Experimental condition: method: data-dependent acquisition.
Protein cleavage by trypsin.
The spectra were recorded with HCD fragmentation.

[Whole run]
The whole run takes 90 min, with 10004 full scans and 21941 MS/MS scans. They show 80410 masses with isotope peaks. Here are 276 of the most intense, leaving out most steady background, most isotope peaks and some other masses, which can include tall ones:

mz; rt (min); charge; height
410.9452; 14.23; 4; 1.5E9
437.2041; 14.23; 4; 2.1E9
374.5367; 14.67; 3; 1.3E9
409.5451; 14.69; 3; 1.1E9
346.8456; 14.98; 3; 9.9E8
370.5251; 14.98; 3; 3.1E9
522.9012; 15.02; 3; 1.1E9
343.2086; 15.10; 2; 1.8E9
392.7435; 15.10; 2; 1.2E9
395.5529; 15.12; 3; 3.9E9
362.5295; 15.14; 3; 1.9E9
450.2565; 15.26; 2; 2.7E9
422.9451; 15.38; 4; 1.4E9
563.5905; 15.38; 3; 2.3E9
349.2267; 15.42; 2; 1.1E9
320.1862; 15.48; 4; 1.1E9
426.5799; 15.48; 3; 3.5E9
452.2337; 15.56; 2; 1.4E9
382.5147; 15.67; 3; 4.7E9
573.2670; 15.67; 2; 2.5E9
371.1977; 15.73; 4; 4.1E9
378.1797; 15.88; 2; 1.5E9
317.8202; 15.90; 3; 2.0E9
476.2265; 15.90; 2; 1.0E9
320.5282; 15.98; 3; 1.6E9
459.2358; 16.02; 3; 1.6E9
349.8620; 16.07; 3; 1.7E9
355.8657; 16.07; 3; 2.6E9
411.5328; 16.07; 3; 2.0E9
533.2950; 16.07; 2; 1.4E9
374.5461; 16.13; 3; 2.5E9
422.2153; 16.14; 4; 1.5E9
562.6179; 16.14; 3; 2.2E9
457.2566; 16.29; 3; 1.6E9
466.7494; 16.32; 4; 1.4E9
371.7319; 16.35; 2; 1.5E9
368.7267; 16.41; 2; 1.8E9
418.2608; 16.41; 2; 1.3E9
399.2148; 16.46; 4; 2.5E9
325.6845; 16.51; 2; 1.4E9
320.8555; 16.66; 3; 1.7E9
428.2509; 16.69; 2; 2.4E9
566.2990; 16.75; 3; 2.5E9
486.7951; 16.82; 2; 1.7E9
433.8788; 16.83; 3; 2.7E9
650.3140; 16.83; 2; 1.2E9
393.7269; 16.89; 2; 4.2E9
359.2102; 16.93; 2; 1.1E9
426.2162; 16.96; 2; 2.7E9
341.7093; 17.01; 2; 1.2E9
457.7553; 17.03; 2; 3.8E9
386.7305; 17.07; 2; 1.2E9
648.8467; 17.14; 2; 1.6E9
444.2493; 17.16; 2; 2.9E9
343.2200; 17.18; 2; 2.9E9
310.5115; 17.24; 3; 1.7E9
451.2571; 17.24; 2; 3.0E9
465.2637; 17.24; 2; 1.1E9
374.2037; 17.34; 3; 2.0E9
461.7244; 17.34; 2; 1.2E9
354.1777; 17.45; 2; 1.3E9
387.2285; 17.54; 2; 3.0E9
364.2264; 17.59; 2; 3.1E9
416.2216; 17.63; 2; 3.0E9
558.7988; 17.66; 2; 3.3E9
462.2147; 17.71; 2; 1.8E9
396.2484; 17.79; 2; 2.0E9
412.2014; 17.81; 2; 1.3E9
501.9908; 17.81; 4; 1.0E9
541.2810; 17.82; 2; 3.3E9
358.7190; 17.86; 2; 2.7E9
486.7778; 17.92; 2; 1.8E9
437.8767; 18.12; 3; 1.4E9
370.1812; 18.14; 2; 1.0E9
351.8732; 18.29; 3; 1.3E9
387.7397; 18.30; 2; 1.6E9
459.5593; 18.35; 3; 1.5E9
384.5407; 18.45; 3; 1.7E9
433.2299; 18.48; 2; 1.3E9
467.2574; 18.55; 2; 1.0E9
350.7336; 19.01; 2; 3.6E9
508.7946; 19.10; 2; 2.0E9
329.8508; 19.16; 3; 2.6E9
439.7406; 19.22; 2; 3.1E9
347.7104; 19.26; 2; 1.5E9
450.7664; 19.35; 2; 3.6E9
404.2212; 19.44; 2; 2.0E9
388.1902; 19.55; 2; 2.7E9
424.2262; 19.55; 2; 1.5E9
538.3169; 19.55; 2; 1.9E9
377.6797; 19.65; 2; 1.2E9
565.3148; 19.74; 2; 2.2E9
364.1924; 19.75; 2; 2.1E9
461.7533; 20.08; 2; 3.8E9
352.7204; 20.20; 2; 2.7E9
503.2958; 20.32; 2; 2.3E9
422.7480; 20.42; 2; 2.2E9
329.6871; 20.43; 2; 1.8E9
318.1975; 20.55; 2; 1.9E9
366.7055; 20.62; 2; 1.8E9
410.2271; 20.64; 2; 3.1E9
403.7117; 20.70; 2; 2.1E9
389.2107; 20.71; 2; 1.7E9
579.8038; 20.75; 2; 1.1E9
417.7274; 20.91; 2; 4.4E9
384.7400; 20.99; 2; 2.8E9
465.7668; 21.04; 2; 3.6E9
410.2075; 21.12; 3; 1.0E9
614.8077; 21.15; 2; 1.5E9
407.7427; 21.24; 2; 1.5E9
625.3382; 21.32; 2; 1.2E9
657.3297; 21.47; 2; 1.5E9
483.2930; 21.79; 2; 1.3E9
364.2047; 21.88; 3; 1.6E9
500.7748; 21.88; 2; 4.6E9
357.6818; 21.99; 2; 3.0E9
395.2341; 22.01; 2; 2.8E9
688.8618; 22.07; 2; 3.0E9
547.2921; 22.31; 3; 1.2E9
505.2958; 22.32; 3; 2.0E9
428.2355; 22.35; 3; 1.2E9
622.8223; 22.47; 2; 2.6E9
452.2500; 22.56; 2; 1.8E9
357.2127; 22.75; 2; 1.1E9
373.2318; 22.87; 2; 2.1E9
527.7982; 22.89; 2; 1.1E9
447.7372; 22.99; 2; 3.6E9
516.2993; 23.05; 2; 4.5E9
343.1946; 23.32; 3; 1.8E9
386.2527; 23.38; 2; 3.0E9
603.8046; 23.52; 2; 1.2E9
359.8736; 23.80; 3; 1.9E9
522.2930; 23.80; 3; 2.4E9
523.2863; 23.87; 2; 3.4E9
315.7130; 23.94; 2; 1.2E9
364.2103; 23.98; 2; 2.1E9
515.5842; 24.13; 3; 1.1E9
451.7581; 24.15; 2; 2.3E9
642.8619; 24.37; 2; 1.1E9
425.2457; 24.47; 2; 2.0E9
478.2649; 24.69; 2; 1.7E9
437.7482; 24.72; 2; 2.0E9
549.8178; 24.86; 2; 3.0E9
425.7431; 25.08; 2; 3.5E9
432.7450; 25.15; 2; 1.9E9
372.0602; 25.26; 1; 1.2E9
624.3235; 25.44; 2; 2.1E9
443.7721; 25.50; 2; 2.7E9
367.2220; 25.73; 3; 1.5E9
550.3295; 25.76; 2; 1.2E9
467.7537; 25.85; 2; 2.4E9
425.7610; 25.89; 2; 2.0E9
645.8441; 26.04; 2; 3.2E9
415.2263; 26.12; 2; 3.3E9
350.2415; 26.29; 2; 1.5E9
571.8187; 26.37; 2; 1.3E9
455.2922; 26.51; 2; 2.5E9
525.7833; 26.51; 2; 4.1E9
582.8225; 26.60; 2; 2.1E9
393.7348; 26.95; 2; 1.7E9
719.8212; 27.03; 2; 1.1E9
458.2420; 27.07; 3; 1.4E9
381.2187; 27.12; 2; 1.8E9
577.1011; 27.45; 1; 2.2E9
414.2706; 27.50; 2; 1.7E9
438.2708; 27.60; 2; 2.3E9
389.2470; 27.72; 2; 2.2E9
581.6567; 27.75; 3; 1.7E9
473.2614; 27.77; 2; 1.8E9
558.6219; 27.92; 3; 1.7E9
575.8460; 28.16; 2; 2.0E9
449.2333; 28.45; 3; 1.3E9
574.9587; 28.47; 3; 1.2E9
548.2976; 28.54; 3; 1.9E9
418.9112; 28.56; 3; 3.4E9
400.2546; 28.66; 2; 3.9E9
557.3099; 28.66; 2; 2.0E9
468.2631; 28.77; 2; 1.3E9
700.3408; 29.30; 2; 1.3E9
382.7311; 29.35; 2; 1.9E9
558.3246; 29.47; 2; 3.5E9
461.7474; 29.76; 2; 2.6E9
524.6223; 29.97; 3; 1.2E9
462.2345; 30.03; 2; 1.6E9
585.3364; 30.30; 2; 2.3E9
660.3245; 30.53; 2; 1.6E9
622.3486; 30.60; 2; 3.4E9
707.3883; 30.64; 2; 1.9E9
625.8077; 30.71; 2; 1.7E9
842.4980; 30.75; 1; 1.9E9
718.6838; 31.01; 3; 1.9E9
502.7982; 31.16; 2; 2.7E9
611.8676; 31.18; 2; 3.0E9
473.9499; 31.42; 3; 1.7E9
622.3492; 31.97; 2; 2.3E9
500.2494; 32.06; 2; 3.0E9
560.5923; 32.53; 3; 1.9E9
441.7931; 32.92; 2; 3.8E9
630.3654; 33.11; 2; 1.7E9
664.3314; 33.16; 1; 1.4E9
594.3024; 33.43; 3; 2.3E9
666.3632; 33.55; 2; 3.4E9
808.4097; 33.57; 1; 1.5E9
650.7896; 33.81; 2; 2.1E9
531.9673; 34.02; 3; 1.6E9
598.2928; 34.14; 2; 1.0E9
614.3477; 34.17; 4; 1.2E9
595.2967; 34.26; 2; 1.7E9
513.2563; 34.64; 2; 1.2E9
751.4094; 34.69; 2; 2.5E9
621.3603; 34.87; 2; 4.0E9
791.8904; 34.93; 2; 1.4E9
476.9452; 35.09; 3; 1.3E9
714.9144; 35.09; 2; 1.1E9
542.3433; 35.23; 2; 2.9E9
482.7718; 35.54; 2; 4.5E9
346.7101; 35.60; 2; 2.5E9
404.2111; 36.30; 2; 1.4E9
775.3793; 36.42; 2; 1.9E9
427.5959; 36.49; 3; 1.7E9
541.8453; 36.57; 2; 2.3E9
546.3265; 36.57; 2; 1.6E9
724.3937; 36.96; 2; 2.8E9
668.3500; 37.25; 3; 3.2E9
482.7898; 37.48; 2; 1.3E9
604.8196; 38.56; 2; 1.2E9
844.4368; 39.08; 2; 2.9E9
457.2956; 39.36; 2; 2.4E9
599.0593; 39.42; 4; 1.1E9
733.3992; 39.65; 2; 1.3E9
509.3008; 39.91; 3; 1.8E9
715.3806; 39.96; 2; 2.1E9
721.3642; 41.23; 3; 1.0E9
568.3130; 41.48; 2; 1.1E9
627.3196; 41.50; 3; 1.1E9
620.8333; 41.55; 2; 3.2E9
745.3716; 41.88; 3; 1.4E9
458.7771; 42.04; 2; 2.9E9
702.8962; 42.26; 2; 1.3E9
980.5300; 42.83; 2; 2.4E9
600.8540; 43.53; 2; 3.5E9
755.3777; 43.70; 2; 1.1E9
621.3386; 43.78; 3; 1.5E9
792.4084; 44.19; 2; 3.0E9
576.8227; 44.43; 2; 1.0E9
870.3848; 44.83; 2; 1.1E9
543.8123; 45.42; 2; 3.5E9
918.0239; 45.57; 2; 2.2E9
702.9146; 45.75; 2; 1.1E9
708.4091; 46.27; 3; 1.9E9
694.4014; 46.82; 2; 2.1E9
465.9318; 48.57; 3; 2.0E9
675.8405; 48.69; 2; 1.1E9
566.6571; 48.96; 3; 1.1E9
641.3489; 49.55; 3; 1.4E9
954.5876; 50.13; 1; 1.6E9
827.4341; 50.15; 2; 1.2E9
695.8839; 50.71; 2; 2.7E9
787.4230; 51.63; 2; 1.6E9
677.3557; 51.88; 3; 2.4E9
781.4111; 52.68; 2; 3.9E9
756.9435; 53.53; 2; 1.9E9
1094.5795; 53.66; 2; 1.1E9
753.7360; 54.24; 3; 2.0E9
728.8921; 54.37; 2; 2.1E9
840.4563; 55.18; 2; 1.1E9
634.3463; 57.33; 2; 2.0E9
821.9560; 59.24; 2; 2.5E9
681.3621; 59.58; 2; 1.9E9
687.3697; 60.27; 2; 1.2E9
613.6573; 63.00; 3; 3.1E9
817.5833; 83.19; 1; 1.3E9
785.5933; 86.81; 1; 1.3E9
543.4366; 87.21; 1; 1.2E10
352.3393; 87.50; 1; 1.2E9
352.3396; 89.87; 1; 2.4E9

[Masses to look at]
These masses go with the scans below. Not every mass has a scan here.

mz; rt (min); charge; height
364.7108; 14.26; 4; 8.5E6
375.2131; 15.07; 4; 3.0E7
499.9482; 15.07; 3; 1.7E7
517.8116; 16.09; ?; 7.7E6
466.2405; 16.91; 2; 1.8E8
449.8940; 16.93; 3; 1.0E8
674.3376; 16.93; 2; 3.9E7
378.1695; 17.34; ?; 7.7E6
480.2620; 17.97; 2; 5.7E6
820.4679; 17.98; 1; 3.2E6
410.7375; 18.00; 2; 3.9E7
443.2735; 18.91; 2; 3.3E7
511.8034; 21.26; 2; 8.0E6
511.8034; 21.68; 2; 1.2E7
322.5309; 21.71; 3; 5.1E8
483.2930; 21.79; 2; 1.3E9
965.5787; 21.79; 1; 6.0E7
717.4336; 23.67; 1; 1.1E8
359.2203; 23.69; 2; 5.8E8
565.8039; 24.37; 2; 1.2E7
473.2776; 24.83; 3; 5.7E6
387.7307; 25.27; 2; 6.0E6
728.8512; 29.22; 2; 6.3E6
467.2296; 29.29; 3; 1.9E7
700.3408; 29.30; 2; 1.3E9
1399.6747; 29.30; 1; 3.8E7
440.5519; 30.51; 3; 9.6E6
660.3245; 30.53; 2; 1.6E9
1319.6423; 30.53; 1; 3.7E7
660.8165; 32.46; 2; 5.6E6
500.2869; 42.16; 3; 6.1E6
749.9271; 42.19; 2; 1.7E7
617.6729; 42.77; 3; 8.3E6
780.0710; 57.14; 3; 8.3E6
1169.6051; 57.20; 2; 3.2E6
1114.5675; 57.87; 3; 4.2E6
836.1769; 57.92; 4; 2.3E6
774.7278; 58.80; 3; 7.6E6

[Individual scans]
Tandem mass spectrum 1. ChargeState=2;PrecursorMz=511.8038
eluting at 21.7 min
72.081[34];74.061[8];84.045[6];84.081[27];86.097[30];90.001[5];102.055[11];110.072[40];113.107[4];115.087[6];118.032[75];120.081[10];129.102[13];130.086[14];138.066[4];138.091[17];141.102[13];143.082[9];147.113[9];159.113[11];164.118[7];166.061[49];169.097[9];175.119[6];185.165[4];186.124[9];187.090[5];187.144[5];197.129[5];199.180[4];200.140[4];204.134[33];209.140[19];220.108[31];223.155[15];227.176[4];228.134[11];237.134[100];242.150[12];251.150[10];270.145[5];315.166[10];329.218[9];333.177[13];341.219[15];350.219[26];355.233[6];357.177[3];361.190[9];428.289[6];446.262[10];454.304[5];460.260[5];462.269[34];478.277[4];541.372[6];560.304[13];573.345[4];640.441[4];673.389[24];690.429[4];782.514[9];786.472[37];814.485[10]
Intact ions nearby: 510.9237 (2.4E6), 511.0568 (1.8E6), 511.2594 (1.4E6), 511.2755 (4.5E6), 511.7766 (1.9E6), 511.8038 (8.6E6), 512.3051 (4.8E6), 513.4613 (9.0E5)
Match: VHIINLE[Carbamidomethyl]K
Match probability: 0.75
Other possibilities: none close
Annotation:
- 147.113: y1 +K
- 333.177: y2 +E[Carbamidomethyl]
- 446.262: y3 +L
- 560.304: y4 +N
- 673.389: y5 +I
- 786.472: y6 +I
- 462.269: y7 2+ +H
- 237.134: b2 +VH
- 350.219: b3 +I
- 690.429: b6 +INL
- 129.102: y1-H2O
- 130.086: y1-NH3
- 315.166: y2-H2O
- 209.140: a2
- 199.180: int. II-CO
- 200.140: int. IN-CO
- 223.155: int. HI-CO
- 227.176: int. II
- 228.134: int. IN
- 251.150: int. HI
- 341.219: int. IIN
- 454.304: int. IINL
- 478.277: int. HIIN
- 72.081: immonium V
- 84.081: immonium K-NH3
- 86.097: immonium L/I
- 110.072: immonium H

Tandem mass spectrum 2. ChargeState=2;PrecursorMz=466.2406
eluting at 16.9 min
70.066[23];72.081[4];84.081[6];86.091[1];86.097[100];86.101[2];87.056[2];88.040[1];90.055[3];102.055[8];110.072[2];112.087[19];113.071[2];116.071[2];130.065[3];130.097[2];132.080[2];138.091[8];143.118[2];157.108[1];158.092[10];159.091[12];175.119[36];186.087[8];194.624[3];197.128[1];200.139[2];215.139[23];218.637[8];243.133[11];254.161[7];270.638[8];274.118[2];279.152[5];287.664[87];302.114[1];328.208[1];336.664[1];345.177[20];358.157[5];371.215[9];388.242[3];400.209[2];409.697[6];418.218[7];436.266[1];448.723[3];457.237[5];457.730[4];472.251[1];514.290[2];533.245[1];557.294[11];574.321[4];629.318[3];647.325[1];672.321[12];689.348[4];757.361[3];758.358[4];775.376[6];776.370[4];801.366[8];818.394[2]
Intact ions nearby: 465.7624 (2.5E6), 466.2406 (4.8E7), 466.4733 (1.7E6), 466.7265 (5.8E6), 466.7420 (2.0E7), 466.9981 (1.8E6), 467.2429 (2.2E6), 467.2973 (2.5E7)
Match: not identified

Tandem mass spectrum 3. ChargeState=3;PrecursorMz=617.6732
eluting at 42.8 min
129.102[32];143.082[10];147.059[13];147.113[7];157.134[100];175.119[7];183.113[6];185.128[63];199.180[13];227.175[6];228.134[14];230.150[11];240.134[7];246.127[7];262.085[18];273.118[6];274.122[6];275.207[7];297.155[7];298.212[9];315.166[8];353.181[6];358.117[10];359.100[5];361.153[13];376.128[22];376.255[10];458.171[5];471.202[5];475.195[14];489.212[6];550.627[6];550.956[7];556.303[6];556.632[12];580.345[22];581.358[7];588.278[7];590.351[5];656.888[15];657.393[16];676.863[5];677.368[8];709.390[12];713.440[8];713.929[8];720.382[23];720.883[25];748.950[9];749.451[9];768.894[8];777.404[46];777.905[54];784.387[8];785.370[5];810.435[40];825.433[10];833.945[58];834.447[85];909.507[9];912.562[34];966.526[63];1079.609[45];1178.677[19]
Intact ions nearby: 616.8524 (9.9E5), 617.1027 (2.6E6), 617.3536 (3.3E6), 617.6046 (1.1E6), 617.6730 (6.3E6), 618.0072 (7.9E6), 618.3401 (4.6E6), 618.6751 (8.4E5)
Match: ALLNSM[Carbamidomethyl]VVGVTEGFTKK
Match probability: 0.75
Other possibilities: none close
Annotation:
- 147.113: y1 +K
- 275.207: y2 +K
- 376.255: y3 +T
- 580.345: y5 +GF
- 709.390: y6 +E
- 810.435: y7 +T
- 909.507: y8 +V
- 966.526: y9 +G
- 676.863: y12 2+ +M[Carbamidomethyl]VV
- 720.382: y13 2+ +S
- 777.404: y14 2+ +N
- 833.945: y15 2+ +L
- 556.303: y15 3+
- 185.128: b2 +AL
- 298.212: b3 +L
- 129.102: y1-H2O
- 768.894: y14-NH3 2+
- 825.433: y15-NH3 2+
- 157.134: a2
- 199.180: int. LL-CO
- 227.175: int. LL
- 228.134: int. LN
- 230.150: int. TK
- 297.155: int. LNS-H2O
- 315.166: int. LNS
- 489.212: int. NSM[Carbamidomethyl]V
- 556.632: y15 3+ iso1
- 677.368: y12 2+ iso1
- 720.883: y13 2+ iso1
- 777.905: y14 2+ iso1
- 834.447: y15 2+ iso1

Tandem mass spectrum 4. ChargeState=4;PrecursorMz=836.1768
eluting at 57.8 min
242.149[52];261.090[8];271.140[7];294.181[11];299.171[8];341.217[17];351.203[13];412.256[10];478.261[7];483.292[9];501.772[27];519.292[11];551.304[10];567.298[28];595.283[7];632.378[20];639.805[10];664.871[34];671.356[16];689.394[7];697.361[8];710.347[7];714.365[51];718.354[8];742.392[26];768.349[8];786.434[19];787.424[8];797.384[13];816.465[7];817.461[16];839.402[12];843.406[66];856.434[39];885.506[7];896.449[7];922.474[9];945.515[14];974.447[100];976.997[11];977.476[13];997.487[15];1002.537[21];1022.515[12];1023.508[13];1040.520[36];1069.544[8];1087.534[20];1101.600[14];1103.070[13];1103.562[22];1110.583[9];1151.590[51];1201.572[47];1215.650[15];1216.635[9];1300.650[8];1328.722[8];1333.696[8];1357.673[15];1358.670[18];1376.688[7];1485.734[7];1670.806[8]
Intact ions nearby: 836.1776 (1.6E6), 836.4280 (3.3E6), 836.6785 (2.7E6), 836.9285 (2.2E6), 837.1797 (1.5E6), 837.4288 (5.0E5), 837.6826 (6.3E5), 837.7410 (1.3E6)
Match: LQVAAGMANPSPPVGPALGQQGVNIMEFC[Carbamidomethyl]K[Acetyl]AF
Match probability: 0.90
Other possibilities: none close
Annotation:
- 1300.650: y24 2+
- 242.149: b2 +LQ
- 341.217: b3 +V
- 412.256: b4 +A
- 483.292: b5 +A
- 671.356: b7 +GM
- 742.392: b8 +A
- 856.434: b9 +N
- 1040.520: b11 +PS
- 1333.696: b14 +PPV
- 839.402: b9-NH3
- 1022.515: b11-H2O
- 271.140: int. GVN
- 294.181: int. PPV
- 299.171: int. QVA
- 351.203: int. PPVG
- 519.292: int. PPVGPA

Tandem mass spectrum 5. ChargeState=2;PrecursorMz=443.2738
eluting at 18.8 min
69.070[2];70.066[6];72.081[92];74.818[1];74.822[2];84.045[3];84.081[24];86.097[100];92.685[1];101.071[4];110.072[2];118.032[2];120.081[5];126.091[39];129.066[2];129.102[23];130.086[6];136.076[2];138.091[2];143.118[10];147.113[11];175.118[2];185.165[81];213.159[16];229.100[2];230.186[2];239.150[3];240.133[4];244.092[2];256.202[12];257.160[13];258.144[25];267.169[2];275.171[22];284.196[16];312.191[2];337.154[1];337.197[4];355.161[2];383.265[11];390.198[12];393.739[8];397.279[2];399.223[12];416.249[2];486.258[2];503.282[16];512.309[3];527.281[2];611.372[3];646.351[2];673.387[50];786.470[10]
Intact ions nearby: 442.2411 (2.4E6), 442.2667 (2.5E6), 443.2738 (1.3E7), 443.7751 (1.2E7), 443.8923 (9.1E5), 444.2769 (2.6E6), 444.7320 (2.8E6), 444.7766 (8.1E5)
Match: VIK[Acetyl]LDQK
Match probability: 0.90
Other possibilities: none close
Annotation:
- 147.113: y1 +K
- 275.171: y2 +Q
- 390.198: y3 +D
- 503.282: y4 +L
- 673.387: y5 +K[Acetyl]
- 337.197: y5 2+
- 786.470: y6 +I
- 393.739: y6 2+
- 213.159: b2 +VI
- 383.265: b3 +K[Acetyl]
- 611.372: b5 +LD
- 129.102: y1-H2O
- 130.086: y1-NH3
- 257.160: y2-H2O
- 258.144: y2-NH3
- 486.258: y4-NH3
- 185.165: a2
- 244.092: int. DQ
- 256.202: int. IK[Acetyl]-CO
- 284.196: int. IK[Acetyl]
- 397.279: int. IK[Acetyl]L
- 399.223: int. K[Acetyl]LD
- 512.309: int. IK[Acetyl]LD
- 527.281: int. K[Acetyl]LDQ
- 72.081: immonium V
- 84.045: immonium Q-NH3
- 84.081: immonium K-NH3
- 86.097: immonium L/I
- 101.071: immonium Q
- 126.091: immonium K(ac)-NH3
- 143.118: immonium K(ac)

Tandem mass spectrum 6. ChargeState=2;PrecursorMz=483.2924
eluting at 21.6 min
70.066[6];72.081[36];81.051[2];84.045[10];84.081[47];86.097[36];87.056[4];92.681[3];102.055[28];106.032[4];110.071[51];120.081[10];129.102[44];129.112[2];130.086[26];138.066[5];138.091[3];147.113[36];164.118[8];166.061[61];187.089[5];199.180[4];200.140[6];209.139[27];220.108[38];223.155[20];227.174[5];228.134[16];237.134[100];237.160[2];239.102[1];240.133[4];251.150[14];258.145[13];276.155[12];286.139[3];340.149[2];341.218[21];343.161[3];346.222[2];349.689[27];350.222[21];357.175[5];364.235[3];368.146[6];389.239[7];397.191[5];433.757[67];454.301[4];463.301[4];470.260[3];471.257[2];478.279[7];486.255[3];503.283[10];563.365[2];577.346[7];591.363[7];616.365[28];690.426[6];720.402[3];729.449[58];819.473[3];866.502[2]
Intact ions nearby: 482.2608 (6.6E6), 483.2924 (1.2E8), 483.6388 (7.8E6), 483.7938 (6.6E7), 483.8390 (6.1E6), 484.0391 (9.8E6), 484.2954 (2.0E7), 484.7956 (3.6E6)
Match: VHIINLEK
Match probability: 0.99
Other possibilities: none close
Annotation:
- 147.113: y1 +K
- 276.155: y2 +E
- 389.239: y3 +L
- 503.283: y4 +N
- 616.365: y5 +I
- 729.449: y6 +I
- 866.502: y7 +H
- 433.757: y7 2+
- 237.134: b2 +VH
- 350.222: b3 +I
- 463.301: b4 +I
- 577.346: b5 +N
- 690.426: b6 +L
- 819.473: b7 +E
- 129.102: y1-H2O
- 130.086: y1-NH3
- 258.145: y2-H2O
- 486.255: y4-NH3
- 209.139: a2
- 199.180: int. II-CO
- 200.140: int. IN-CO
- 223.155: int. HI-CO
- 227.174: int. II
- 228.134: int. IN
- 251.150: int. HI
- 341.218: int. IIN
- 357.175: int. NLE
- 364.235: int. HII
- 454.301: int. IINL
- 470.260: int. INLE
- 478.279: int. HIIN
- 72.081: immonium V
- 84.045: immonium E-H2O
- 84.081: immonium K-NH3
- 86.097: immonium L/I
- 87.056: immonium N
- 102.055: immonium E
- 110.071: immonium H

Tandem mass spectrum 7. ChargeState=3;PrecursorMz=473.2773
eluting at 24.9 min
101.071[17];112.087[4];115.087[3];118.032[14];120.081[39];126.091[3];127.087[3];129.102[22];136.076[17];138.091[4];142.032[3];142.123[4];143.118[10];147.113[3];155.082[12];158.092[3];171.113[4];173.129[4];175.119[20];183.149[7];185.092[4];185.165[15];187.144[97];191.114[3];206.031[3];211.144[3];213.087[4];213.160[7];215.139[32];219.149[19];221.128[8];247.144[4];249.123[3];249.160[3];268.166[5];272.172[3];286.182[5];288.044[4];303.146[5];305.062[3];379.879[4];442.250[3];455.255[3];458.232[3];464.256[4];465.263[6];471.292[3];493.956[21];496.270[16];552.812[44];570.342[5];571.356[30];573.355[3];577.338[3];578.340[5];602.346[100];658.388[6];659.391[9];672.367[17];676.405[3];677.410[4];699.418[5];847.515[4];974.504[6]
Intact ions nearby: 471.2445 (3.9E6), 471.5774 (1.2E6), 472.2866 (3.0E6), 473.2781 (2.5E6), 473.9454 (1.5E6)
Match: TLVLYRPTK[Acetyl]ER
Match probability: 0.85
Other possibilities: none close
Annotation:
- 175.119: y1 +R
- 672.367: y5
- 496.270: y7 2+ +YR
- 552.812: y8 2+ +L
- 602.346: y9 2+ +V
- 215.139: b2 +TL
- 158.092: y1-NH3
- 974.504: y7-NH3
- 187.144: a2
- 185.165: int. LV-CO
- 213.160: int. LV
- 112.087: immonium R-NH3
- 126.091: immonium K(ac)-NH3
- 136.076: immonium Y
- 143.118: immonium K(ac)

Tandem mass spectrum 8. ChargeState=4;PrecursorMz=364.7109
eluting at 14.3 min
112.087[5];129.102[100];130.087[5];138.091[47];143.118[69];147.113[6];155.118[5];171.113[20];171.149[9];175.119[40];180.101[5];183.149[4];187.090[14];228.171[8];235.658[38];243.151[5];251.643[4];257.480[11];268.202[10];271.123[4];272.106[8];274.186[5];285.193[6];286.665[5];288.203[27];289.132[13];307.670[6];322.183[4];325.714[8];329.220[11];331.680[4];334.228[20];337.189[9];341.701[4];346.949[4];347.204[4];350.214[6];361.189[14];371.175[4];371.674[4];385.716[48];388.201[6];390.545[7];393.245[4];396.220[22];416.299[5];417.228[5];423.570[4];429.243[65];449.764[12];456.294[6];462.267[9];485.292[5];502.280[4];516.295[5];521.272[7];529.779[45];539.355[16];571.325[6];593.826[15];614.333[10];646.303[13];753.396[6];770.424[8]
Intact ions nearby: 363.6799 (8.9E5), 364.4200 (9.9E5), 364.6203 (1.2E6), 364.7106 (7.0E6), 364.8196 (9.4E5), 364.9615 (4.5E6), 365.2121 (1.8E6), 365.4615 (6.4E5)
Match: AVVKC[Carbamidomethyl]KPTSPGRR
Match probability: 0.99
Other possibilities: none close
Annotation:
- 175.119: y1 +R
- 130.087: y3 3+ +GR
- 485.292: y4 +P
- 243.151: y4 2+
- 286.665: y5 2+ +S
- 337.189: y6 2+ +T
- 770.424: y7 +P
- 385.716: y7 2+
- 257.480: y7 3+
- 449.764: y8 2+ +K
- 529.779: y9 2+ +C[Carbamidomethyl]
- 593.826: y10 2+ +K
- 396.220: y10 3+
- 429.243: y11 3+ +V
- 322.183: y11 4+
- 462.267: y12 3+ +V
- 346.949: y12 4+
- 171.113: b2 +AV
- 753.396: y7-NH3
- 143.118: a2
- 228.171: int. VK
- 289.132: int. KC[Carbamidomethyl]
- 388.201: int. VKC[Carbamidomethyl]
- 417.228: int. KC[Carbamidomethyl]K
- 516.295: int. VKC[Carbamidomethyl]K
- 112.087: immonium R-NH3

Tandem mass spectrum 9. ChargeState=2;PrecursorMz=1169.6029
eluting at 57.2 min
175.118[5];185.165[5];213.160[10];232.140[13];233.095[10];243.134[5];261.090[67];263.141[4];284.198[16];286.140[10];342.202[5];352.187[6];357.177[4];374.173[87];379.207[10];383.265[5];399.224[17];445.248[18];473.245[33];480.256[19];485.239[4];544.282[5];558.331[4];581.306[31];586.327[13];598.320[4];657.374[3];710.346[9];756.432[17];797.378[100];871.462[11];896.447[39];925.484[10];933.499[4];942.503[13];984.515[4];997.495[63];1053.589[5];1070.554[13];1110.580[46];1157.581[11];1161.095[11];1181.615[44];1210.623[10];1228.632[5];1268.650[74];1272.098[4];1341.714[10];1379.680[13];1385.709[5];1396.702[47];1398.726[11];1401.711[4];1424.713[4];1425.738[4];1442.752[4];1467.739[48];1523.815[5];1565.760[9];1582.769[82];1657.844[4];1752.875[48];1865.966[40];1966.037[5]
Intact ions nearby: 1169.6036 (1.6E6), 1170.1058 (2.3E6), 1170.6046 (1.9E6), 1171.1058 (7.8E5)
Match: MELVLK[Acetyl]DAQSALTVSETTFGR
Match probability: 0.99
Other possibilities: none close
Annotation:
- 175.118: y1 +R
- 232.140: y2 +G
- 379.207: y3 +F
- 480.256: y4 +T
- 581.306: y5 +T
- 710.346: y6 +E
- 797.378: y7 +S
- 896.447: y8 +V
- 997.495: y9 +T
- 1110.580: y10 +L
- 1181.615: y11 +A
- 1268.650: y12 +S
- 1396.702: y13 +Q
- 1467.739: y14 +A
- 1582.769: y15 +D
- 1752.875: y16 +K[Acetyl]
- 1865.966: y17 +L
- 261.090: b2 +ME
- 374.173: b3 +L
- 473.245: b4 +V
- 586.327: b5 +L
- 756.432: b6 +K[Acetyl]
- 871.462: b7 +D
- 942.503: b8 +A
- 1070.554: b9 +Q
- 1157.581: b10 +S
- 1228.632: b11 +A
- 1341.714: b12 +L
- 1442.752: b13 +T
- 1379.680: y13-NH3
- 1565.760: y15-NH3
- 1210.623: b11-H2O
- 1425.738: b13-NH3
- 1523.815: b14-H2O
- 233.095: a2
- 445.248: a4
- 558.331: a5
- 1161.095: p-NH3 2+
- 185.165: int. LV-CO
- 213.160: int. LV
- 243.134: int. EL
- 284.198: int. LK[Acetyl]
- 286.140: int. K[Acetyl]D
- 342.202: int. ELV
- 357.177: int. K[Acetyl]DA
- 383.265: int. VLK[Acetyl]
- 399.224: int. LK[Acetyl]D
- 485.239: int. K[Acetyl]DAQ

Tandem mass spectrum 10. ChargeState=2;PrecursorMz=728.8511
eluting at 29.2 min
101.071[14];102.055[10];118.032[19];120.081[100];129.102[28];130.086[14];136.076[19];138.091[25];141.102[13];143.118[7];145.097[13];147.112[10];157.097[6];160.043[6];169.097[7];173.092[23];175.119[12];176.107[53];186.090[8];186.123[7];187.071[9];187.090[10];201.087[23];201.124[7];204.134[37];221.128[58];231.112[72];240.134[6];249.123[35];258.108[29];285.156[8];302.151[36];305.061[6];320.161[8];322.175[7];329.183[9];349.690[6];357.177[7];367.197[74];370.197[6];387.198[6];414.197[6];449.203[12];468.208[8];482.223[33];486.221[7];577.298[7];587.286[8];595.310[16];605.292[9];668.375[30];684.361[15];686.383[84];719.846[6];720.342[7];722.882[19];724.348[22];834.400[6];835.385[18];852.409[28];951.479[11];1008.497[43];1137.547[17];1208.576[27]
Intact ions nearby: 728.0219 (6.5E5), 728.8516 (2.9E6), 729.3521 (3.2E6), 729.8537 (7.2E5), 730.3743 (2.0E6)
Match: FTAEGVQEIDYK[Carbamidomethyl]
Match probability: 0.35
Other possibilities: FTAEGVQEID[Carbamidomethyl]YK, probability 0.05
The site of the modification is ambiguous.
Annotation, assuming the first:
- 204.134: y1 +K[Carbamidomethyl]
- 367.197: y2 +Y
- 482.223: y3 +D
- 595.310: y4 +I
- 724.348: y5 +E
- 852.409: y6 +Q
- 951.479: y7 +V
- 1008.497: y8 +G
- 1137.547: y9 +E
- 1208.576: y10 +A
- 249.123: b2 +FT
- 320.161: b3 +A
- 449.203: b4 +E
- 605.292: b6 +GV
- 186.123: y1-H2O
- 577.298: y4-H2O
- 834.400: y6-H2O
- 835.385: y6-NH3
- 231.112: b2-H2O
- 302.151: b3-H2O
- 587.286: b6-H2O
- 221.128: a2
- 719.846: p-H2O 2+
- 720.342: p-NH3 2+
- 129.102: int. GV-CO
- 145.097: int. TA-CO
- 157.097: int. GV
- 173.092: int. TA
- 187.071: int. EG
- 201.087: int. AE
- 258.108: int. QE
- 285.156: int. GVQ
- 357.177: int. VQE
- 414.197: int. EGVQ
- 486.221: int. QEID
- 101.071: immonium Q
- 102.055: immonium E
- 120.081: immonium F
- 136.076: immonium Y

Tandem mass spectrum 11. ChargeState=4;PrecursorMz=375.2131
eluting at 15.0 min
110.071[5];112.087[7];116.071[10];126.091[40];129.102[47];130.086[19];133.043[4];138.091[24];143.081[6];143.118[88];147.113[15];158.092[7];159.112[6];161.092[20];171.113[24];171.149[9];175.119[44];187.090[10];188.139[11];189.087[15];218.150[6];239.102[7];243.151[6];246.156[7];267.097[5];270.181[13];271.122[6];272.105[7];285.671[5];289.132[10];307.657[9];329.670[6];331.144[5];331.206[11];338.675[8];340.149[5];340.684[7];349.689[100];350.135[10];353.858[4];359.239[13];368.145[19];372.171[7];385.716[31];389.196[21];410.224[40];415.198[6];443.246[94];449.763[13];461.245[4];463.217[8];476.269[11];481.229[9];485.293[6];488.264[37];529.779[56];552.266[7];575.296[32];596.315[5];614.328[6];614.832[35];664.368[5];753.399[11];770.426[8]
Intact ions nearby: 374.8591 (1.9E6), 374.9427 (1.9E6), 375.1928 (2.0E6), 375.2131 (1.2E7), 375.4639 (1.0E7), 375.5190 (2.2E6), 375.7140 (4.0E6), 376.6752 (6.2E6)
Compared with scan 8, the neutral mass is about 42.01 Da heavier. Recurring here: scan 8's y1, y3 3+, y4, y4 2+, y7, y7 2+, y8 2+ and y9 2+. Shifted by that mass, divided by the ion's charge: scan 8's y10 2+ to 614.832, y10 3+ to 410.224, y11 3+ to 443.246, y12 3+ to 476.269.
Match: AVVK[Acetyl]C[Carbamidomethyl]KPTSPGRR
Match probability: 0.95
Other possibilities: [Acetyl]-AVVKC[Carbamidomethyl]KPTSPGRR, probability 0.05
The site of the modification is ambiguous.
Annotation, assuming the first:
- 175.119: y1 +R
- 130.086: y3 3+ +GR
- 485.293: y4 +P
- 243.151: y4 2+
- 770.426: y7 +PTS
- 385.716: y7 2+
- 449.763: y8 2+ +K
- 529.779: y9 2+ +C[Carbamidomethyl]
- 614.832: y10 2+ +K[Acetyl]
- 410.224: y10 3+
- 664.368: y11 2+ +V
- 443.246: y11 3+
- 476.269: y12 3+ +V
- 171.113: b2 +AV
- 270.181: b3 +V
- 158.092: y1-NH3
- 753.399: y7-NH3
- 143.118: a2
- 161.092: int. TS-CO
- 189.087: int. TS
- 289.132: int. C[Carbamidomethyl]K
- 331.144: int. K[Acetyl]C[Carbamidomethyl]
- 596.315: int. PTSPGR
- 112.087: immonium R-NH3
- 126.091: immonium K(ac)-NH3
- 133.043: immonium C(cam)

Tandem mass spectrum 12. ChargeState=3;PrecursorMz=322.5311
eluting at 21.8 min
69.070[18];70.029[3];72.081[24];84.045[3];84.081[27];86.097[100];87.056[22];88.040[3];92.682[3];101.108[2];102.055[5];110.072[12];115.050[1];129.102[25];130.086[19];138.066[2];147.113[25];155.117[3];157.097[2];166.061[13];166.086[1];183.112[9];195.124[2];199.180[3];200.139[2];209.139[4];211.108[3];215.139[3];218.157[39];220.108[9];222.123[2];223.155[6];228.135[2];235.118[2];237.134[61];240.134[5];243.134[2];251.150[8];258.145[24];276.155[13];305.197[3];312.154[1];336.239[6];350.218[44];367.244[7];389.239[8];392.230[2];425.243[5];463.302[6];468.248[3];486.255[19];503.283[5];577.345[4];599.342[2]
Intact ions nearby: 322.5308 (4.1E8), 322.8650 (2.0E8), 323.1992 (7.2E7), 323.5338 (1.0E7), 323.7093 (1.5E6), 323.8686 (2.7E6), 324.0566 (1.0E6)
Same neutral mass as scan 6, at another charge and at about the same time. The peaks in common include that scan's b2, b3, b4, b5, y1, y2, y3 and y4.
Match: VHIINLEK
Match probability: 0.99
Other possibilities: none close
Annotation:
- 147.113: y1 +K
- 276.155: y2 +E
- 389.239: y3 +L
- 195.124: y3 2+
- 503.283: y4 +N
- 237.134: b2 +VH
- 350.218: b3 +I
- 463.302: b4 +I
- 577.345: b5 +N
- 129.102: y1-H2O
- 130.086: y1-NH3
- 258.145: y2-H2O
- 486.255: y4-NH3
- 599.342: y5-NH3
- 425.243: y7-NH3 2+
- 209.139: a2
- 200.139: int. IN-CO
- 215.139: int. LE-CO
- 223.155: int. HI-CO
- 228.135: int. IN
- 243.134: int. LE
- 251.150: int. HI
- 72.081: immonium V
- 84.045: immonium E-H2O
- 84.081: immonium K-NH3
- 86.097: immonium L/I
- 87.056: immonium N
- 101.108: immonium K
- 102.055: immonium E
- 110.072: immonium H

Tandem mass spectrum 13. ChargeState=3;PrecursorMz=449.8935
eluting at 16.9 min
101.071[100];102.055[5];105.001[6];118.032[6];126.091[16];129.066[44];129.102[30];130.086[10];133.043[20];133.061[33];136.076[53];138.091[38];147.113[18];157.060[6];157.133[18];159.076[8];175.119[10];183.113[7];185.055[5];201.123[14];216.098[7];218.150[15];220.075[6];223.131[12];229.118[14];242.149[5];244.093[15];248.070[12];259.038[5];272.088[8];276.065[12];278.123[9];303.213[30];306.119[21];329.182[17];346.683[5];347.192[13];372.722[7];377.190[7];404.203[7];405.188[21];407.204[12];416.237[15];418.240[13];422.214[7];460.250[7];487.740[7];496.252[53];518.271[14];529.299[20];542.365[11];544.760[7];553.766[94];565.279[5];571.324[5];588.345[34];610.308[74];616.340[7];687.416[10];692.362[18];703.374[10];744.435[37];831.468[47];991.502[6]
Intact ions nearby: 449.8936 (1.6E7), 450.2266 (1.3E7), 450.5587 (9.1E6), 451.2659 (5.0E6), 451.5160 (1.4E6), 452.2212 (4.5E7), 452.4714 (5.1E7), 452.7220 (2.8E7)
Match: GALDC[Carbamidomethyl]SGVK[Acetyl]DRK
Match probability: 0.90
Other possibilities: none close
Annotation:
- 147.113: y1 +K
- 303.213: y2 +R
- 418.240: y3 +D
- 588.345: y4 +K[Acetyl]
- 687.416: y5 +V
- 744.435: y6 +G
- 372.722: y6 2+
- 831.468: y7 +S
- 416.237: y7 2+
- 991.502: y8 +C[Carbamidomethyl]
- 496.252: y8 2+
- 553.766: y9 2+ +D
- 610.308: y10 2+ +L
- 407.204: y10 3+
- 129.066: b2 +GA
- 242.149: b3 +L
- 129.102: y1-H2O
- 130.086: y1-NH3
- 571.324: y4-NH3
- 487.740: y8-NH3 2+
- 544.760: y9-H2O 2+
- 101.071: a2
- 201.123: int. LD-CO
- 220.075: int. C[Carbamidomethyl]S-CO
- 229.118: int. LD
- 248.070: int. C[Carbamidomethyl]S
- 276.065: int. DC[Carbamidomethyl]
- 126.091: immonium K(ac)-NH3
- 133.043: immonium C(cam)

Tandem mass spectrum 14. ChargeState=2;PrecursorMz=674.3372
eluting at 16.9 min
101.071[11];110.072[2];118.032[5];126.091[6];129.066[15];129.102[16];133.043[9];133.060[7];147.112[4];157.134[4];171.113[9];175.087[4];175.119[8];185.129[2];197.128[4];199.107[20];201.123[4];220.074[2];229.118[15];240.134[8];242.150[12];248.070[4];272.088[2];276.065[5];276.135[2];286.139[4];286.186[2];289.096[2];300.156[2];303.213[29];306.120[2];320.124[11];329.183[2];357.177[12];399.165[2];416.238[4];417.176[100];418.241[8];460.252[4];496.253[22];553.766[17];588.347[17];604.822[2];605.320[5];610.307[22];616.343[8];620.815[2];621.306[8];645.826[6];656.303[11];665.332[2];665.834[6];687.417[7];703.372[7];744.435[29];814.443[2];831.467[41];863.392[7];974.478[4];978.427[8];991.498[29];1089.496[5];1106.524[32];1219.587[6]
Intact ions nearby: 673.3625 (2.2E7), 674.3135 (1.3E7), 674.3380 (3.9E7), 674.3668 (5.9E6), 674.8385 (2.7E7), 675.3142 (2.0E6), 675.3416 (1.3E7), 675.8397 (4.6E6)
The same neutral mass as scan 13, at another charge and at about the same time. Recurring here: scan 13's y5, y6, y7, y7 2+, y8, y8 2+, y9 2+ and y10 2+.
Match: GALDC[Carbamidomethyl]SGVK[Acetyl]DRK
Match probability: 0.90
Other possibilities: none close
Annotation:
- 147.112: y1 +K
- 303.213: y2 +R
- 418.241: y3 +D
- 588.347: y4 +K[Acetyl]
- 687.417: y5 +V
- 744.435: y6 +G
- 831.467: y7 +S
- 416.238: y7 2+
- 991.498: y8 +C[Carbamidomethyl]
- 496.253: y8 2+
- 1106.524: y9 +D
- 553.766: y9 2+
- 610.307: y10 2+ +L
- 645.826: y11 2+ +A
- 129.066: b2 +GA
- 242.150: b3 +L
- 357.177: b4 +D
- 129.102: y1-H2O
- 286.186: y2-NH3
- 814.443: y7-NH3
- 974.478: y8-NH3
- 1089.496: y9-NH3
- 101.071: a2
- 329.183: a4
- 665.332: p-H2O 2+
- 157.134: int. AL-CO
- 185.129: int. AL
- 201.123: int. LD-CO
- 220.074: int. C[Carbamidomethyl]S-CO
- 229.118: int. LD
- 248.070: int. C[Carbamidomethyl]S
- 276.065: int. DC[Carbamidomethyl]
- 286.139: int. K[Acetyl]D
- 300.156: int. ALD
- 126.091: immonium K(ac)-NH3
- 133.043: immonium C(cam)

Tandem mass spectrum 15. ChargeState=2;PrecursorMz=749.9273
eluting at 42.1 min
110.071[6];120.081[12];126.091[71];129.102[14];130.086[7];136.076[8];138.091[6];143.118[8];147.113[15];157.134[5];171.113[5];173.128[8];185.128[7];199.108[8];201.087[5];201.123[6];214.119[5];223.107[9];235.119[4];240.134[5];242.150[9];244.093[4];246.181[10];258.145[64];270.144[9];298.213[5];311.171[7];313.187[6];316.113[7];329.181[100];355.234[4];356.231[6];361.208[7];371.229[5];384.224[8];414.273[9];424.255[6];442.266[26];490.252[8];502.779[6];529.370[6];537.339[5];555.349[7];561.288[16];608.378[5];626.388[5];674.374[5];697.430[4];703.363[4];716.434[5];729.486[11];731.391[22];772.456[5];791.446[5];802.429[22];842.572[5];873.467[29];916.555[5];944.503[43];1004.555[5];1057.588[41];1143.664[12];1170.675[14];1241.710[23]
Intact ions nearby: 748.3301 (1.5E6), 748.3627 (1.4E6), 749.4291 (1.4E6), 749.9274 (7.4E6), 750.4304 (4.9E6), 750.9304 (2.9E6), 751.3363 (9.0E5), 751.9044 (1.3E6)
Match: SK[Acetyl]AILAAAGIAEDVK
Match probability: 0.90
Other possibilities: none close
Annotation:
- 147.113: y1 +K
- 246.181: y2 +V
- 361.208: y3 +D
- 490.252: y4 +E
- 561.288: y5 +A
- 674.374: y6 +I
- 731.391: y7 +G
- 802.429: y8 +A
- 873.467: y9 +A
- 944.503: y10 +A
- 1057.588: y11 +L
- 1170.675: y12 +I
- 1241.710: y13 +A
- 258.145: b2 +SK[Acetyl]
- 329.181: b3 +A
- 442.266: b4 +I
- 555.349: b5 +L
- 626.388: b6 +A
- 697.430: b7 +A
- 129.102: y1-H2O
- 130.086: y1-NH3
- 240.134: b2-H2O
- 311.171: b3-H2O
- 424.255: b4-H2O
- 537.339: b5-H2O
- 608.378: b6-H2O
- 414.273: a4
- 157.134: int. AI-CO
- 171.113: int. GI
- 185.128: int. AI
- 201.087: int. AE
- 214.119: int. AAA
- 242.150: int. K[Acetyl]A
- 298.213: int. AIL
- 313.187: int. AAGI
- 316.113: int. AED
- 355.234: int. K[Acetyl]AI
- 126.091: immonium K(ac)-NH3
- 143.118: immonium K(ac)

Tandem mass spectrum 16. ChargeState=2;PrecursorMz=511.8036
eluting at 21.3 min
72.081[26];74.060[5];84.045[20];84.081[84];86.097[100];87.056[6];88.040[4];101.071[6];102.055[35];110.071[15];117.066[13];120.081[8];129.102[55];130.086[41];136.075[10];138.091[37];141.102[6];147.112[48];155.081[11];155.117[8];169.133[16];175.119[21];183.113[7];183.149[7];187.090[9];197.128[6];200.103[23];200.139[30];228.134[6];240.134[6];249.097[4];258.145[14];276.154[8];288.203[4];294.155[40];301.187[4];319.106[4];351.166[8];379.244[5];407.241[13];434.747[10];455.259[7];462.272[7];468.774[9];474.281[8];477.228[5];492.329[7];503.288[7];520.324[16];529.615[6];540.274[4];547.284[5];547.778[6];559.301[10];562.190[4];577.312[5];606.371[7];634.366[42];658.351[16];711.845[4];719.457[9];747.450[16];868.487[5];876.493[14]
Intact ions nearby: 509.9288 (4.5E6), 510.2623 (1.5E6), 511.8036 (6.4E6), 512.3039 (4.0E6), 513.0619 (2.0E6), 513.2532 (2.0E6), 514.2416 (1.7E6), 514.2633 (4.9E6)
Compared with scan 12, this peptide measures about 57.02 Da heavier. Recurring here: that scan's y1 and y2. Shifted by that mass: scan 12's b2 to 294.155, b3 to 407.241, b4 to 520.324, b5 to 634.366.
Match: VH[Carbamidomethyl]IINLEK
Match probability: 0.70
Other possibilities: none close
Annotation:
- 147.112: y1 +K
- 276.154: y2 +E
- 462.272: y7 2+
- 294.155: b2 +VH[Carbamidomethyl]
- 407.241: b3 +I
- 520.324: b4 +I
- 634.366: b5 +N
- 747.450: b6 +L
- 876.493: b7 +E
- 129.102: y1-H2O
- 130.086: y1-NH3
- 258.145: y2-H2O
- 379.244: a3
- 492.329: a4
- 606.371: a5
- 719.457: a6
- 200.139: int. IN-CO
- 228.134: int. IN
- 72.081: immonium V
- 84.045: immonium E-H2O
- 84.081: immonium K-NH3
- 86.097: immonium L/I
- 87.056: immonium N
- 102.055: immonium E
- 110.071: immonium H

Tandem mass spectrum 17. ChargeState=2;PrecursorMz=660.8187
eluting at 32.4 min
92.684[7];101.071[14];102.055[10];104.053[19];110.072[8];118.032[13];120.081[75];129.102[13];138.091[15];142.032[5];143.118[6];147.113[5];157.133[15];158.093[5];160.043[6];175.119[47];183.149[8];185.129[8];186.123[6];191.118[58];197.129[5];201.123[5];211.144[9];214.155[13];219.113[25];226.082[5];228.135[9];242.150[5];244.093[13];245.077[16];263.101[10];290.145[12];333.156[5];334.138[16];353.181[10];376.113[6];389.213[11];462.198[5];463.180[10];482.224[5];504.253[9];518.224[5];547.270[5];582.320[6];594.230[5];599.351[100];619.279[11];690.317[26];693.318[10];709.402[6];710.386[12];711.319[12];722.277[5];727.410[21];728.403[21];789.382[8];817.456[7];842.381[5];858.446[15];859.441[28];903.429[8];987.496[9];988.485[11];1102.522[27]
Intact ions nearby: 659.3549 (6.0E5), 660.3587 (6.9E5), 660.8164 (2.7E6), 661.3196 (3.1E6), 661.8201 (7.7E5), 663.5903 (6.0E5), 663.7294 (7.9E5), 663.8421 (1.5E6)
Match: AFN[Deamidated]EMQPIVDR
Match probability: 0.98
Other possibilities: none close
Annotation:
- 175.119: y1 +R
- 290.145: y2 +D
- 389.213: y3 +V
- 599.351: y5 +PI
- 727.410: y6 +Q
- 858.446: y7 +M
- 987.496: y8 +E
- 1102.522: y9 +N[Deamidated]
- 219.113: b2 +AF
- 334.138: b3 +N[Deamidated]
- 463.180: b4 +E
- 594.230: b5 +M
- 722.277: b6 +Q
- 158.093: y1-NH3
- 582.320: y5-NH3
- 709.402: y6-H2O
- 710.386: y6-NH3
- 191.118: a2
- 183.149: int. PI-CO
- 211.144: int. PI
- 245.077: int. N[Deamidated]E
- 263.101: int. FN[Deamidated]
- 101.071: immonium Q
- 102.055: immonium E
- 104.053: immonium M
- 120.081: immonium F

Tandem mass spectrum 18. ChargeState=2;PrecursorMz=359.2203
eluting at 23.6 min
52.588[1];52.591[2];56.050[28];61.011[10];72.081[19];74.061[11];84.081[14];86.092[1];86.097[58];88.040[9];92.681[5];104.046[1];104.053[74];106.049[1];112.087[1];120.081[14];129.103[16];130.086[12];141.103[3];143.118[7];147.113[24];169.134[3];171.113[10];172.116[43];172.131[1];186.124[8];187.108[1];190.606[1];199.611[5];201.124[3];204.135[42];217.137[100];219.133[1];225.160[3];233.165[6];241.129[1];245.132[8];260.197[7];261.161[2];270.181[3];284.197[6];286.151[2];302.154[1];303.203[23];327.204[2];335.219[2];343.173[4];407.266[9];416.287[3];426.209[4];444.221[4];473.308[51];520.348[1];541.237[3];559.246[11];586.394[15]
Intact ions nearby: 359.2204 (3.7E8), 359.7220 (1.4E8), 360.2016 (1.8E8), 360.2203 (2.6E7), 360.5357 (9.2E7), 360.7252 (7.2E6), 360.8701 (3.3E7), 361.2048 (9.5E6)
Match: MIGLVGK
Match probability: 0.99
Other possibilities: none close
Annotation:
- 147.113: y1 +K
- 204.135: y2 +G
- 303.203: y3 +V
- 416.287: y4 +L
- 473.308: y5 +G
- 586.394: y6 +I
- 245.132: b2 +MI
- 302.154: b3 +G
- 129.103: y1-H2O
- 130.086: y1-NH3
- 186.124: y2-H2O
- 187.108: y2-NH3
- 217.137: a2
- 143.118: int. IG-CO
- 171.113: int. IG
- 270.181: int. GLV
- 284.197: int. IGL
- 327.204: int. GLVG
- 72.081: immonium V
- 84.081: immonium K-NH3
- 86.097: immonium L/I
- 104.053: immonium M
Another precursor seems to contribute: REGTDLFLK [z=3] - y2 260.197, b2 286.151, b3 343.173, y3 407.266, b4 444.221, y4 520.348, b5 559.246

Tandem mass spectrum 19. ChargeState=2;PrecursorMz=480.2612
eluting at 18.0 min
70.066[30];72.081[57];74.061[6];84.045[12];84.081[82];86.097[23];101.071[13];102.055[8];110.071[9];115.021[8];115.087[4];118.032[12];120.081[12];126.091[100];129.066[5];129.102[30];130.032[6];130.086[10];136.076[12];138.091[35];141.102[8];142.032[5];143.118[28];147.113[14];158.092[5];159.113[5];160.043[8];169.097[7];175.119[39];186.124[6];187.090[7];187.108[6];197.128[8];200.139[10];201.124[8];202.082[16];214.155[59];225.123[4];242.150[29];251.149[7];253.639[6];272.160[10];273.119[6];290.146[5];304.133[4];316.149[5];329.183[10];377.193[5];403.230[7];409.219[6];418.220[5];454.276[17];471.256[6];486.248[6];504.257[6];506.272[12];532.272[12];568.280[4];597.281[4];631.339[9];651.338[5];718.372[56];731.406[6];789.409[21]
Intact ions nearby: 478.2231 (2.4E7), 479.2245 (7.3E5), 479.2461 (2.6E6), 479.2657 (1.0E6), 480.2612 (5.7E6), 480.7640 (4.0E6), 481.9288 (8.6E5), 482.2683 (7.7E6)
Match: K[Acetyl]ASVEIDR
Match probability: 0.75
Other possibilities: [Acetyl]-KASVEIDR, probability 0.10
The site of the modification is ambiguous.
Annotation, assuming the first:
- 175.119: y1 +R
- 290.146: y2 +D
- 403.230: y3 +I
- 532.272: y4 +E
- 631.339: y5 +V
- 718.372: y6 +S
- 789.409: y7 +A
- 242.150: b2 +K[Acetyl]A
- 329.183: b3 +S
- 158.092: y1-NH3
- 273.119: y2-NH3
- 225.123: b2-NH3
- 143.118: a1
- 214.155: a2
- 471.256: p-H2O 2+
- 316.149: int. SVE
- 72.081: immonium V
- 84.045: immonium E-H2O
- 86.097: immonium L/I
- 102.055: immonium E
- 126.091: immonium K(ac)-NH3

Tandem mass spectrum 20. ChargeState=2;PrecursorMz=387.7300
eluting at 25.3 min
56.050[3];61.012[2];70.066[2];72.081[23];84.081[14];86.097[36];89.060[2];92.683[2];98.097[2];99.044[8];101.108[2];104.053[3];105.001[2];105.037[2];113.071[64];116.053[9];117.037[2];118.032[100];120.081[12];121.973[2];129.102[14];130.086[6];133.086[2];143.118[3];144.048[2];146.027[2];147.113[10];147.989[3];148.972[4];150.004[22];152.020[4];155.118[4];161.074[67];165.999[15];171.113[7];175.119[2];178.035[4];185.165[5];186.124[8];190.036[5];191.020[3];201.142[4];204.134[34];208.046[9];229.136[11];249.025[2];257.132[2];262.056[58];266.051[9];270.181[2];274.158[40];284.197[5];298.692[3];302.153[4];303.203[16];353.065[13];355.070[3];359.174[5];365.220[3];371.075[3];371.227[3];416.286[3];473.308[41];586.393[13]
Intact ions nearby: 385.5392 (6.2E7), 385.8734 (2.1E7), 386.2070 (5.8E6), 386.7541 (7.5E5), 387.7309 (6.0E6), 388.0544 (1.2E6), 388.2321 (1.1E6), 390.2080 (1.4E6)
Against scan 18, this peptide measures about 57.02 Da heavier. Shared peaks include that scan's y1, y2, y3, y4, y5 and y6. Moved by the same mass: scan 18's b2 to 302.153, b3 to 359.174.
Match: [Carbamidomethyl]-MIGLVGK
Match probability: 0.80
Other possibilities: M[Carbamidomethyl]IGLVGK, probability 0.10
The site of the modification is ambiguous.
Annotation, assuming the first:
- 147.113: y1 +K
- 204.134: y2 +G
- 303.203: y3 +V
- 416.286: y4 +L
- 473.308: y5 +G
- 586.393: y6 +I
- 302.153: b2 +[Carbamidomethyl]-MI
- 359.174: b3 +G
- 129.102: y1-H2O
- 130.086: y1-NH3
- 186.124: y2-H2O
- 161.074: a1
- 274.158: a2
- 270.181: int. GLV
- 284.197: int. IGL
- 72.081: immonium V
- 84.081: immonium K-NH3
- 86.097: immonium L/I
- 101.108: immonium K
- 104.053: immonium M

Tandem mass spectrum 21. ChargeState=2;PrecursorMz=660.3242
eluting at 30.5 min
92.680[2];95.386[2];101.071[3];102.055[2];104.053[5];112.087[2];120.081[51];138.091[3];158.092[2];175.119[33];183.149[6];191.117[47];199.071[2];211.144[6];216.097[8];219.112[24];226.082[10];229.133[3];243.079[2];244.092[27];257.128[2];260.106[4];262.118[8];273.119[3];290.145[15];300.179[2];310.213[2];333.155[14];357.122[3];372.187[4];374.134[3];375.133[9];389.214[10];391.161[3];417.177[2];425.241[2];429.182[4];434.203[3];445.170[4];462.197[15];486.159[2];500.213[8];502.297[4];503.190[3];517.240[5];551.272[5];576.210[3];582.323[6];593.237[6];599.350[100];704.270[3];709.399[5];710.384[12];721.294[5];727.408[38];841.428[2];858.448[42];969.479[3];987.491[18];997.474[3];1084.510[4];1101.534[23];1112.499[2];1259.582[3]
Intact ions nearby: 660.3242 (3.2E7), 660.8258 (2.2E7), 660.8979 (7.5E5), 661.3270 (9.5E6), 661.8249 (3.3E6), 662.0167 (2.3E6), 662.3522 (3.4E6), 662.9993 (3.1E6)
Against scan 17, this peptide measures about 0.99 Da lighter. Recurring here: that scan's b2, y1, y2, y3, y5, y6, y7 and y8. Shifted by that mass: scan 17's b3 to 333.155, b4 to 462.197, b5 to 593.237, b6 to 721.294, y9 to 1101.534.
Match: AFNEMQPIVDR
Match probability: 0.99
Other possibilities: none close
Annotation:
- 175.119: y1 +R
- 290.145: y2 +D
- 389.214: y3 +V
- 502.297: y4 +I
- 599.350: y5 +P
- 300.179: y5 2+
- 727.408: y6 +Q
- 858.448: y7 +M
- 987.491: y8 +E
- 1101.534: y9 +N
- 551.272: y9 2+
- 219.112: b2 +AF
- 333.155: b3 +N
- 462.197: b4 +E
- 593.237: b5 +M
- 721.294: b6 +Q
- 158.092: y1-NH3
- 273.119: y2-NH3
- 372.187: y3-NH3
- 582.323: y5-NH3
- 709.399: y6-H2O
- 710.384: y6-NH3
- 841.428: y7-NH3
- 969.479: y8-H2O
- 1084.510: y9-NH3
- 445.170: b4-NH3
- 576.210: b5-NH3
- 704.270: b6-NH3
- 191.117: a2
- 434.203: a4
- 183.149: int. PI-CO
- 211.144: int. PI
- 216.097: int. NE-CO
- 226.082: int. NE-H2O
- 244.092: int. NE
- 260.106: int. MQ
- 262.118: int. FN
- 310.213: int. PIV
- 357.122: int. NEM-H2O
- 375.133: int. NEM
- 391.161: int. FNE
- 425.241: int. PIVD
- 503.190: int. NEMQ
- 101.071: immonium Q
- 102.055: immonium E
- 104.053: immonium M
- 112.087: immonium R-NH3
- 120.081: immonium F

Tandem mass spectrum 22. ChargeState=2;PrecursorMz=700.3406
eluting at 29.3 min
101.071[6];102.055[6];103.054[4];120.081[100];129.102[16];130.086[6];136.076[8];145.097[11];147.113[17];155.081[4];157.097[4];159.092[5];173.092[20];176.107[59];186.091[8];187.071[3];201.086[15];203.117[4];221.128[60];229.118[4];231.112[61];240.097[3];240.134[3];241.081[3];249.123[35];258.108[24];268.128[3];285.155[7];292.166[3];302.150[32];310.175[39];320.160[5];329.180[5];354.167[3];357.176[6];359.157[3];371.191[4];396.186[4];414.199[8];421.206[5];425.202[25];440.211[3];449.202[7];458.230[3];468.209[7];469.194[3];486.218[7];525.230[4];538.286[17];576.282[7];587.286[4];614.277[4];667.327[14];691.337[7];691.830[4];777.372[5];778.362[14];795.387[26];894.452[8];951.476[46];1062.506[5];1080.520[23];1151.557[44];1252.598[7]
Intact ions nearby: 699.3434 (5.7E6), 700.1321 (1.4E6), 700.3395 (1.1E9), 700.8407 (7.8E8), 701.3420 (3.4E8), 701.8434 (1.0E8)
Match: FTAEGVQEIDYK
Match probability: 0.99
Other possibilities: none close
Annotation:
- 147.113: y1 +K
- 310.175: y2 +Y
- 425.202: y3 +D
- 538.286: y4 +I
- 667.327: y5 +E
- 795.387: y6 +Q
- 894.452: y7 +V
- 951.476: y8 +G
- 1080.520: y9 +E
- 1151.557: y10 +A
- 576.282: y10 2+
- 1252.598: y11 +T
- 249.123: b2 +FT
- 320.160: b3 +A
- 449.202: b4 +E
- 129.102: y1-H2O
- 130.086: y1-NH3
- 777.372: y6-H2O
- 778.362: y6-NH3
- 1062.506: y9-H2O
- 231.112: b2-H2O
- 302.150: b3-H2O
- 587.286: b6-H2O
- 221.128: a2
- 292.166: a3
- 421.206: a4
- 691.337: p-H2O 2+
- 691.830: p-NH3 2+
- 145.097: int. TA-CO
- 155.081: int. TA-H2O
- 157.097: int. GV
- 173.092: int. TA
- 187.071: int. EG
- 201.086: int. AE
- 229.118: int. ID
- 240.097: int. QE-H2O
- 258.108: int. QE
- 285.155: int. GVQ
- 357.176: int. VQE
- 359.157: int. TAEG
- 371.191: int. QEI
- 414.199: int. EGVQ
- 486.218: int. QEID
- 101.071: immonium Q
- 102.055: immonium E
- 120.081: immonium F
- 136.076: immonium Y

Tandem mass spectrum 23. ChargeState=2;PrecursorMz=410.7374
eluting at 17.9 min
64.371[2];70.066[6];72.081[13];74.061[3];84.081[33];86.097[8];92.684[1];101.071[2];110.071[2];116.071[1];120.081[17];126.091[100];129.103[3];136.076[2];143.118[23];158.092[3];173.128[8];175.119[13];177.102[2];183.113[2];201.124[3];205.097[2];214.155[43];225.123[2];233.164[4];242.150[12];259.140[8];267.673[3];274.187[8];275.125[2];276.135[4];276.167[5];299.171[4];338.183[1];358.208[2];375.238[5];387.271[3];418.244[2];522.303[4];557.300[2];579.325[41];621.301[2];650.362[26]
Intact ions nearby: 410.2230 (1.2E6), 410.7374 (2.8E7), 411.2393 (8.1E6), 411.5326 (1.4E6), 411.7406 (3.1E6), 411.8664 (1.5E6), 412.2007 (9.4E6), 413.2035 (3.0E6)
Match: K[Acetyl]AGFVTR
Match probability: 0.90
Other possibilities: none close
Annotation:
- 175.119: y1 +R
- 276.167: y2 +T
- 375.238: y3 +V
- 522.303: y4 +F
- 579.325: y5 +G
- 650.362: y6 +A
- 242.150: b2 +K[Acetyl]A
- 299.171: b3 +G
- 158.092: y1-NH3
- 259.140: y2-NH3
- 358.208: y3-NH3
- 225.123: b2-NH3
- 143.118: a1
- 214.155: a2
- 173.128: int. VT-CO
- 177.102: int. GF-CO
- 183.113: int. VT-H2O
- 201.124: int. VT
- 205.097: int. GF
- 276.135: int. AGF
- 72.081: immonium V
- 74.061: immonium T
- 120.081: immonium F
- 126.091: immonium K(ac)-NH3

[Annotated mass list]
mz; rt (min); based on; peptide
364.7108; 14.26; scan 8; AVVKC[Carbamidomethyl]KPTSPGRR
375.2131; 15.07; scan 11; AVVK[Acetyl]C[Carbamidomethyl]KPTSPGRR (site uncertain)
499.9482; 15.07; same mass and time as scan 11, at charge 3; AVVK[Acetyl]C[Carbamidomethyl]KPTSPGRR (site uncertain)
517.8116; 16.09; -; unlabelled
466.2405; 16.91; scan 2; unlabelled
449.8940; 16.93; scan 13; GALDC[Carbamidomethyl]SGVK[Acetyl]DRK
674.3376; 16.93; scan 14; GALDC[Carbamidomethyl]SGVK[Acetyl]DRK
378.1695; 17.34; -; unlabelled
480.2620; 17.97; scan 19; K[Acetyl]ASVEIDR (site uncertain)
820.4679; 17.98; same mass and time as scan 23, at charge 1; K[Acetyl]AGFVTR
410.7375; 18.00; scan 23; K[Acetyl]AGFVTR
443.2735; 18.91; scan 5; VIK[Acetyl]LDQK
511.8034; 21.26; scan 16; VH[Carbamidomethyl]IINLEK (uncertain)
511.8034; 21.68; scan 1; VHIINLE[Carbamidomethyl]K (uncertain)
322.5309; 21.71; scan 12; VHIINLEK
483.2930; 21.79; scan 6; VHIINLEK
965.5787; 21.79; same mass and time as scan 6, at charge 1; VHIINLEK
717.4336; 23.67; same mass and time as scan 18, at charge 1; MIGLVGK
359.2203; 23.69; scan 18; MIGLVGK
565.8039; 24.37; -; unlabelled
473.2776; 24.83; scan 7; TLVLYRPTK[Acetyl]ER
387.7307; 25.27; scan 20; [Carbamidomethyl]-MIGLVGK (site uncertain)
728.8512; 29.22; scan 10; FTAEGVQEIDYK[Carbamidomethyl] (only a guess)
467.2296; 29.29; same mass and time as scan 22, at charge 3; FTAEGVQEIDYK
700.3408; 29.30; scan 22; FTAEGVQEIDYK
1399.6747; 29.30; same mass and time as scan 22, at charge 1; FTAEGVQEIDYK
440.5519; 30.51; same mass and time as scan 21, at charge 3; AFNEMQPIVDR
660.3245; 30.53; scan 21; AFNEMQPIVDR
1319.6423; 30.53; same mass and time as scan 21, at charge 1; AFNEMQPIVDR
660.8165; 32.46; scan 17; AFN[Deamidated]EMQPIVDR
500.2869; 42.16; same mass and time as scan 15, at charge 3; SK[Acetyl]AILAAAGIAEDVK
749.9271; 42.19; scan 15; SK[Acetyl]AILAAAGIAEDVK
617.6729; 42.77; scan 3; ALLNSM[Carbamidomethyl]VVGVTEGFTKK (uncertain)
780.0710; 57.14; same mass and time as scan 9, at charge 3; MELVLK[Acetyl]DAQSALTVSETTFGR
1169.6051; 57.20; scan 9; MELVLK[Acetyl]DAQSALTVSETTFGR
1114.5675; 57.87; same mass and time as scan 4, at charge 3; LQVAAGMANPSPPVGPALGQQGVNIMEFC[Carbamidomethyl]K[Acetyl]AF
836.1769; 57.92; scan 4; LQVAAGMANPSPPVGPALGQQGVNIMEFC[Carbamidomethyl]K[Acetyl]AF
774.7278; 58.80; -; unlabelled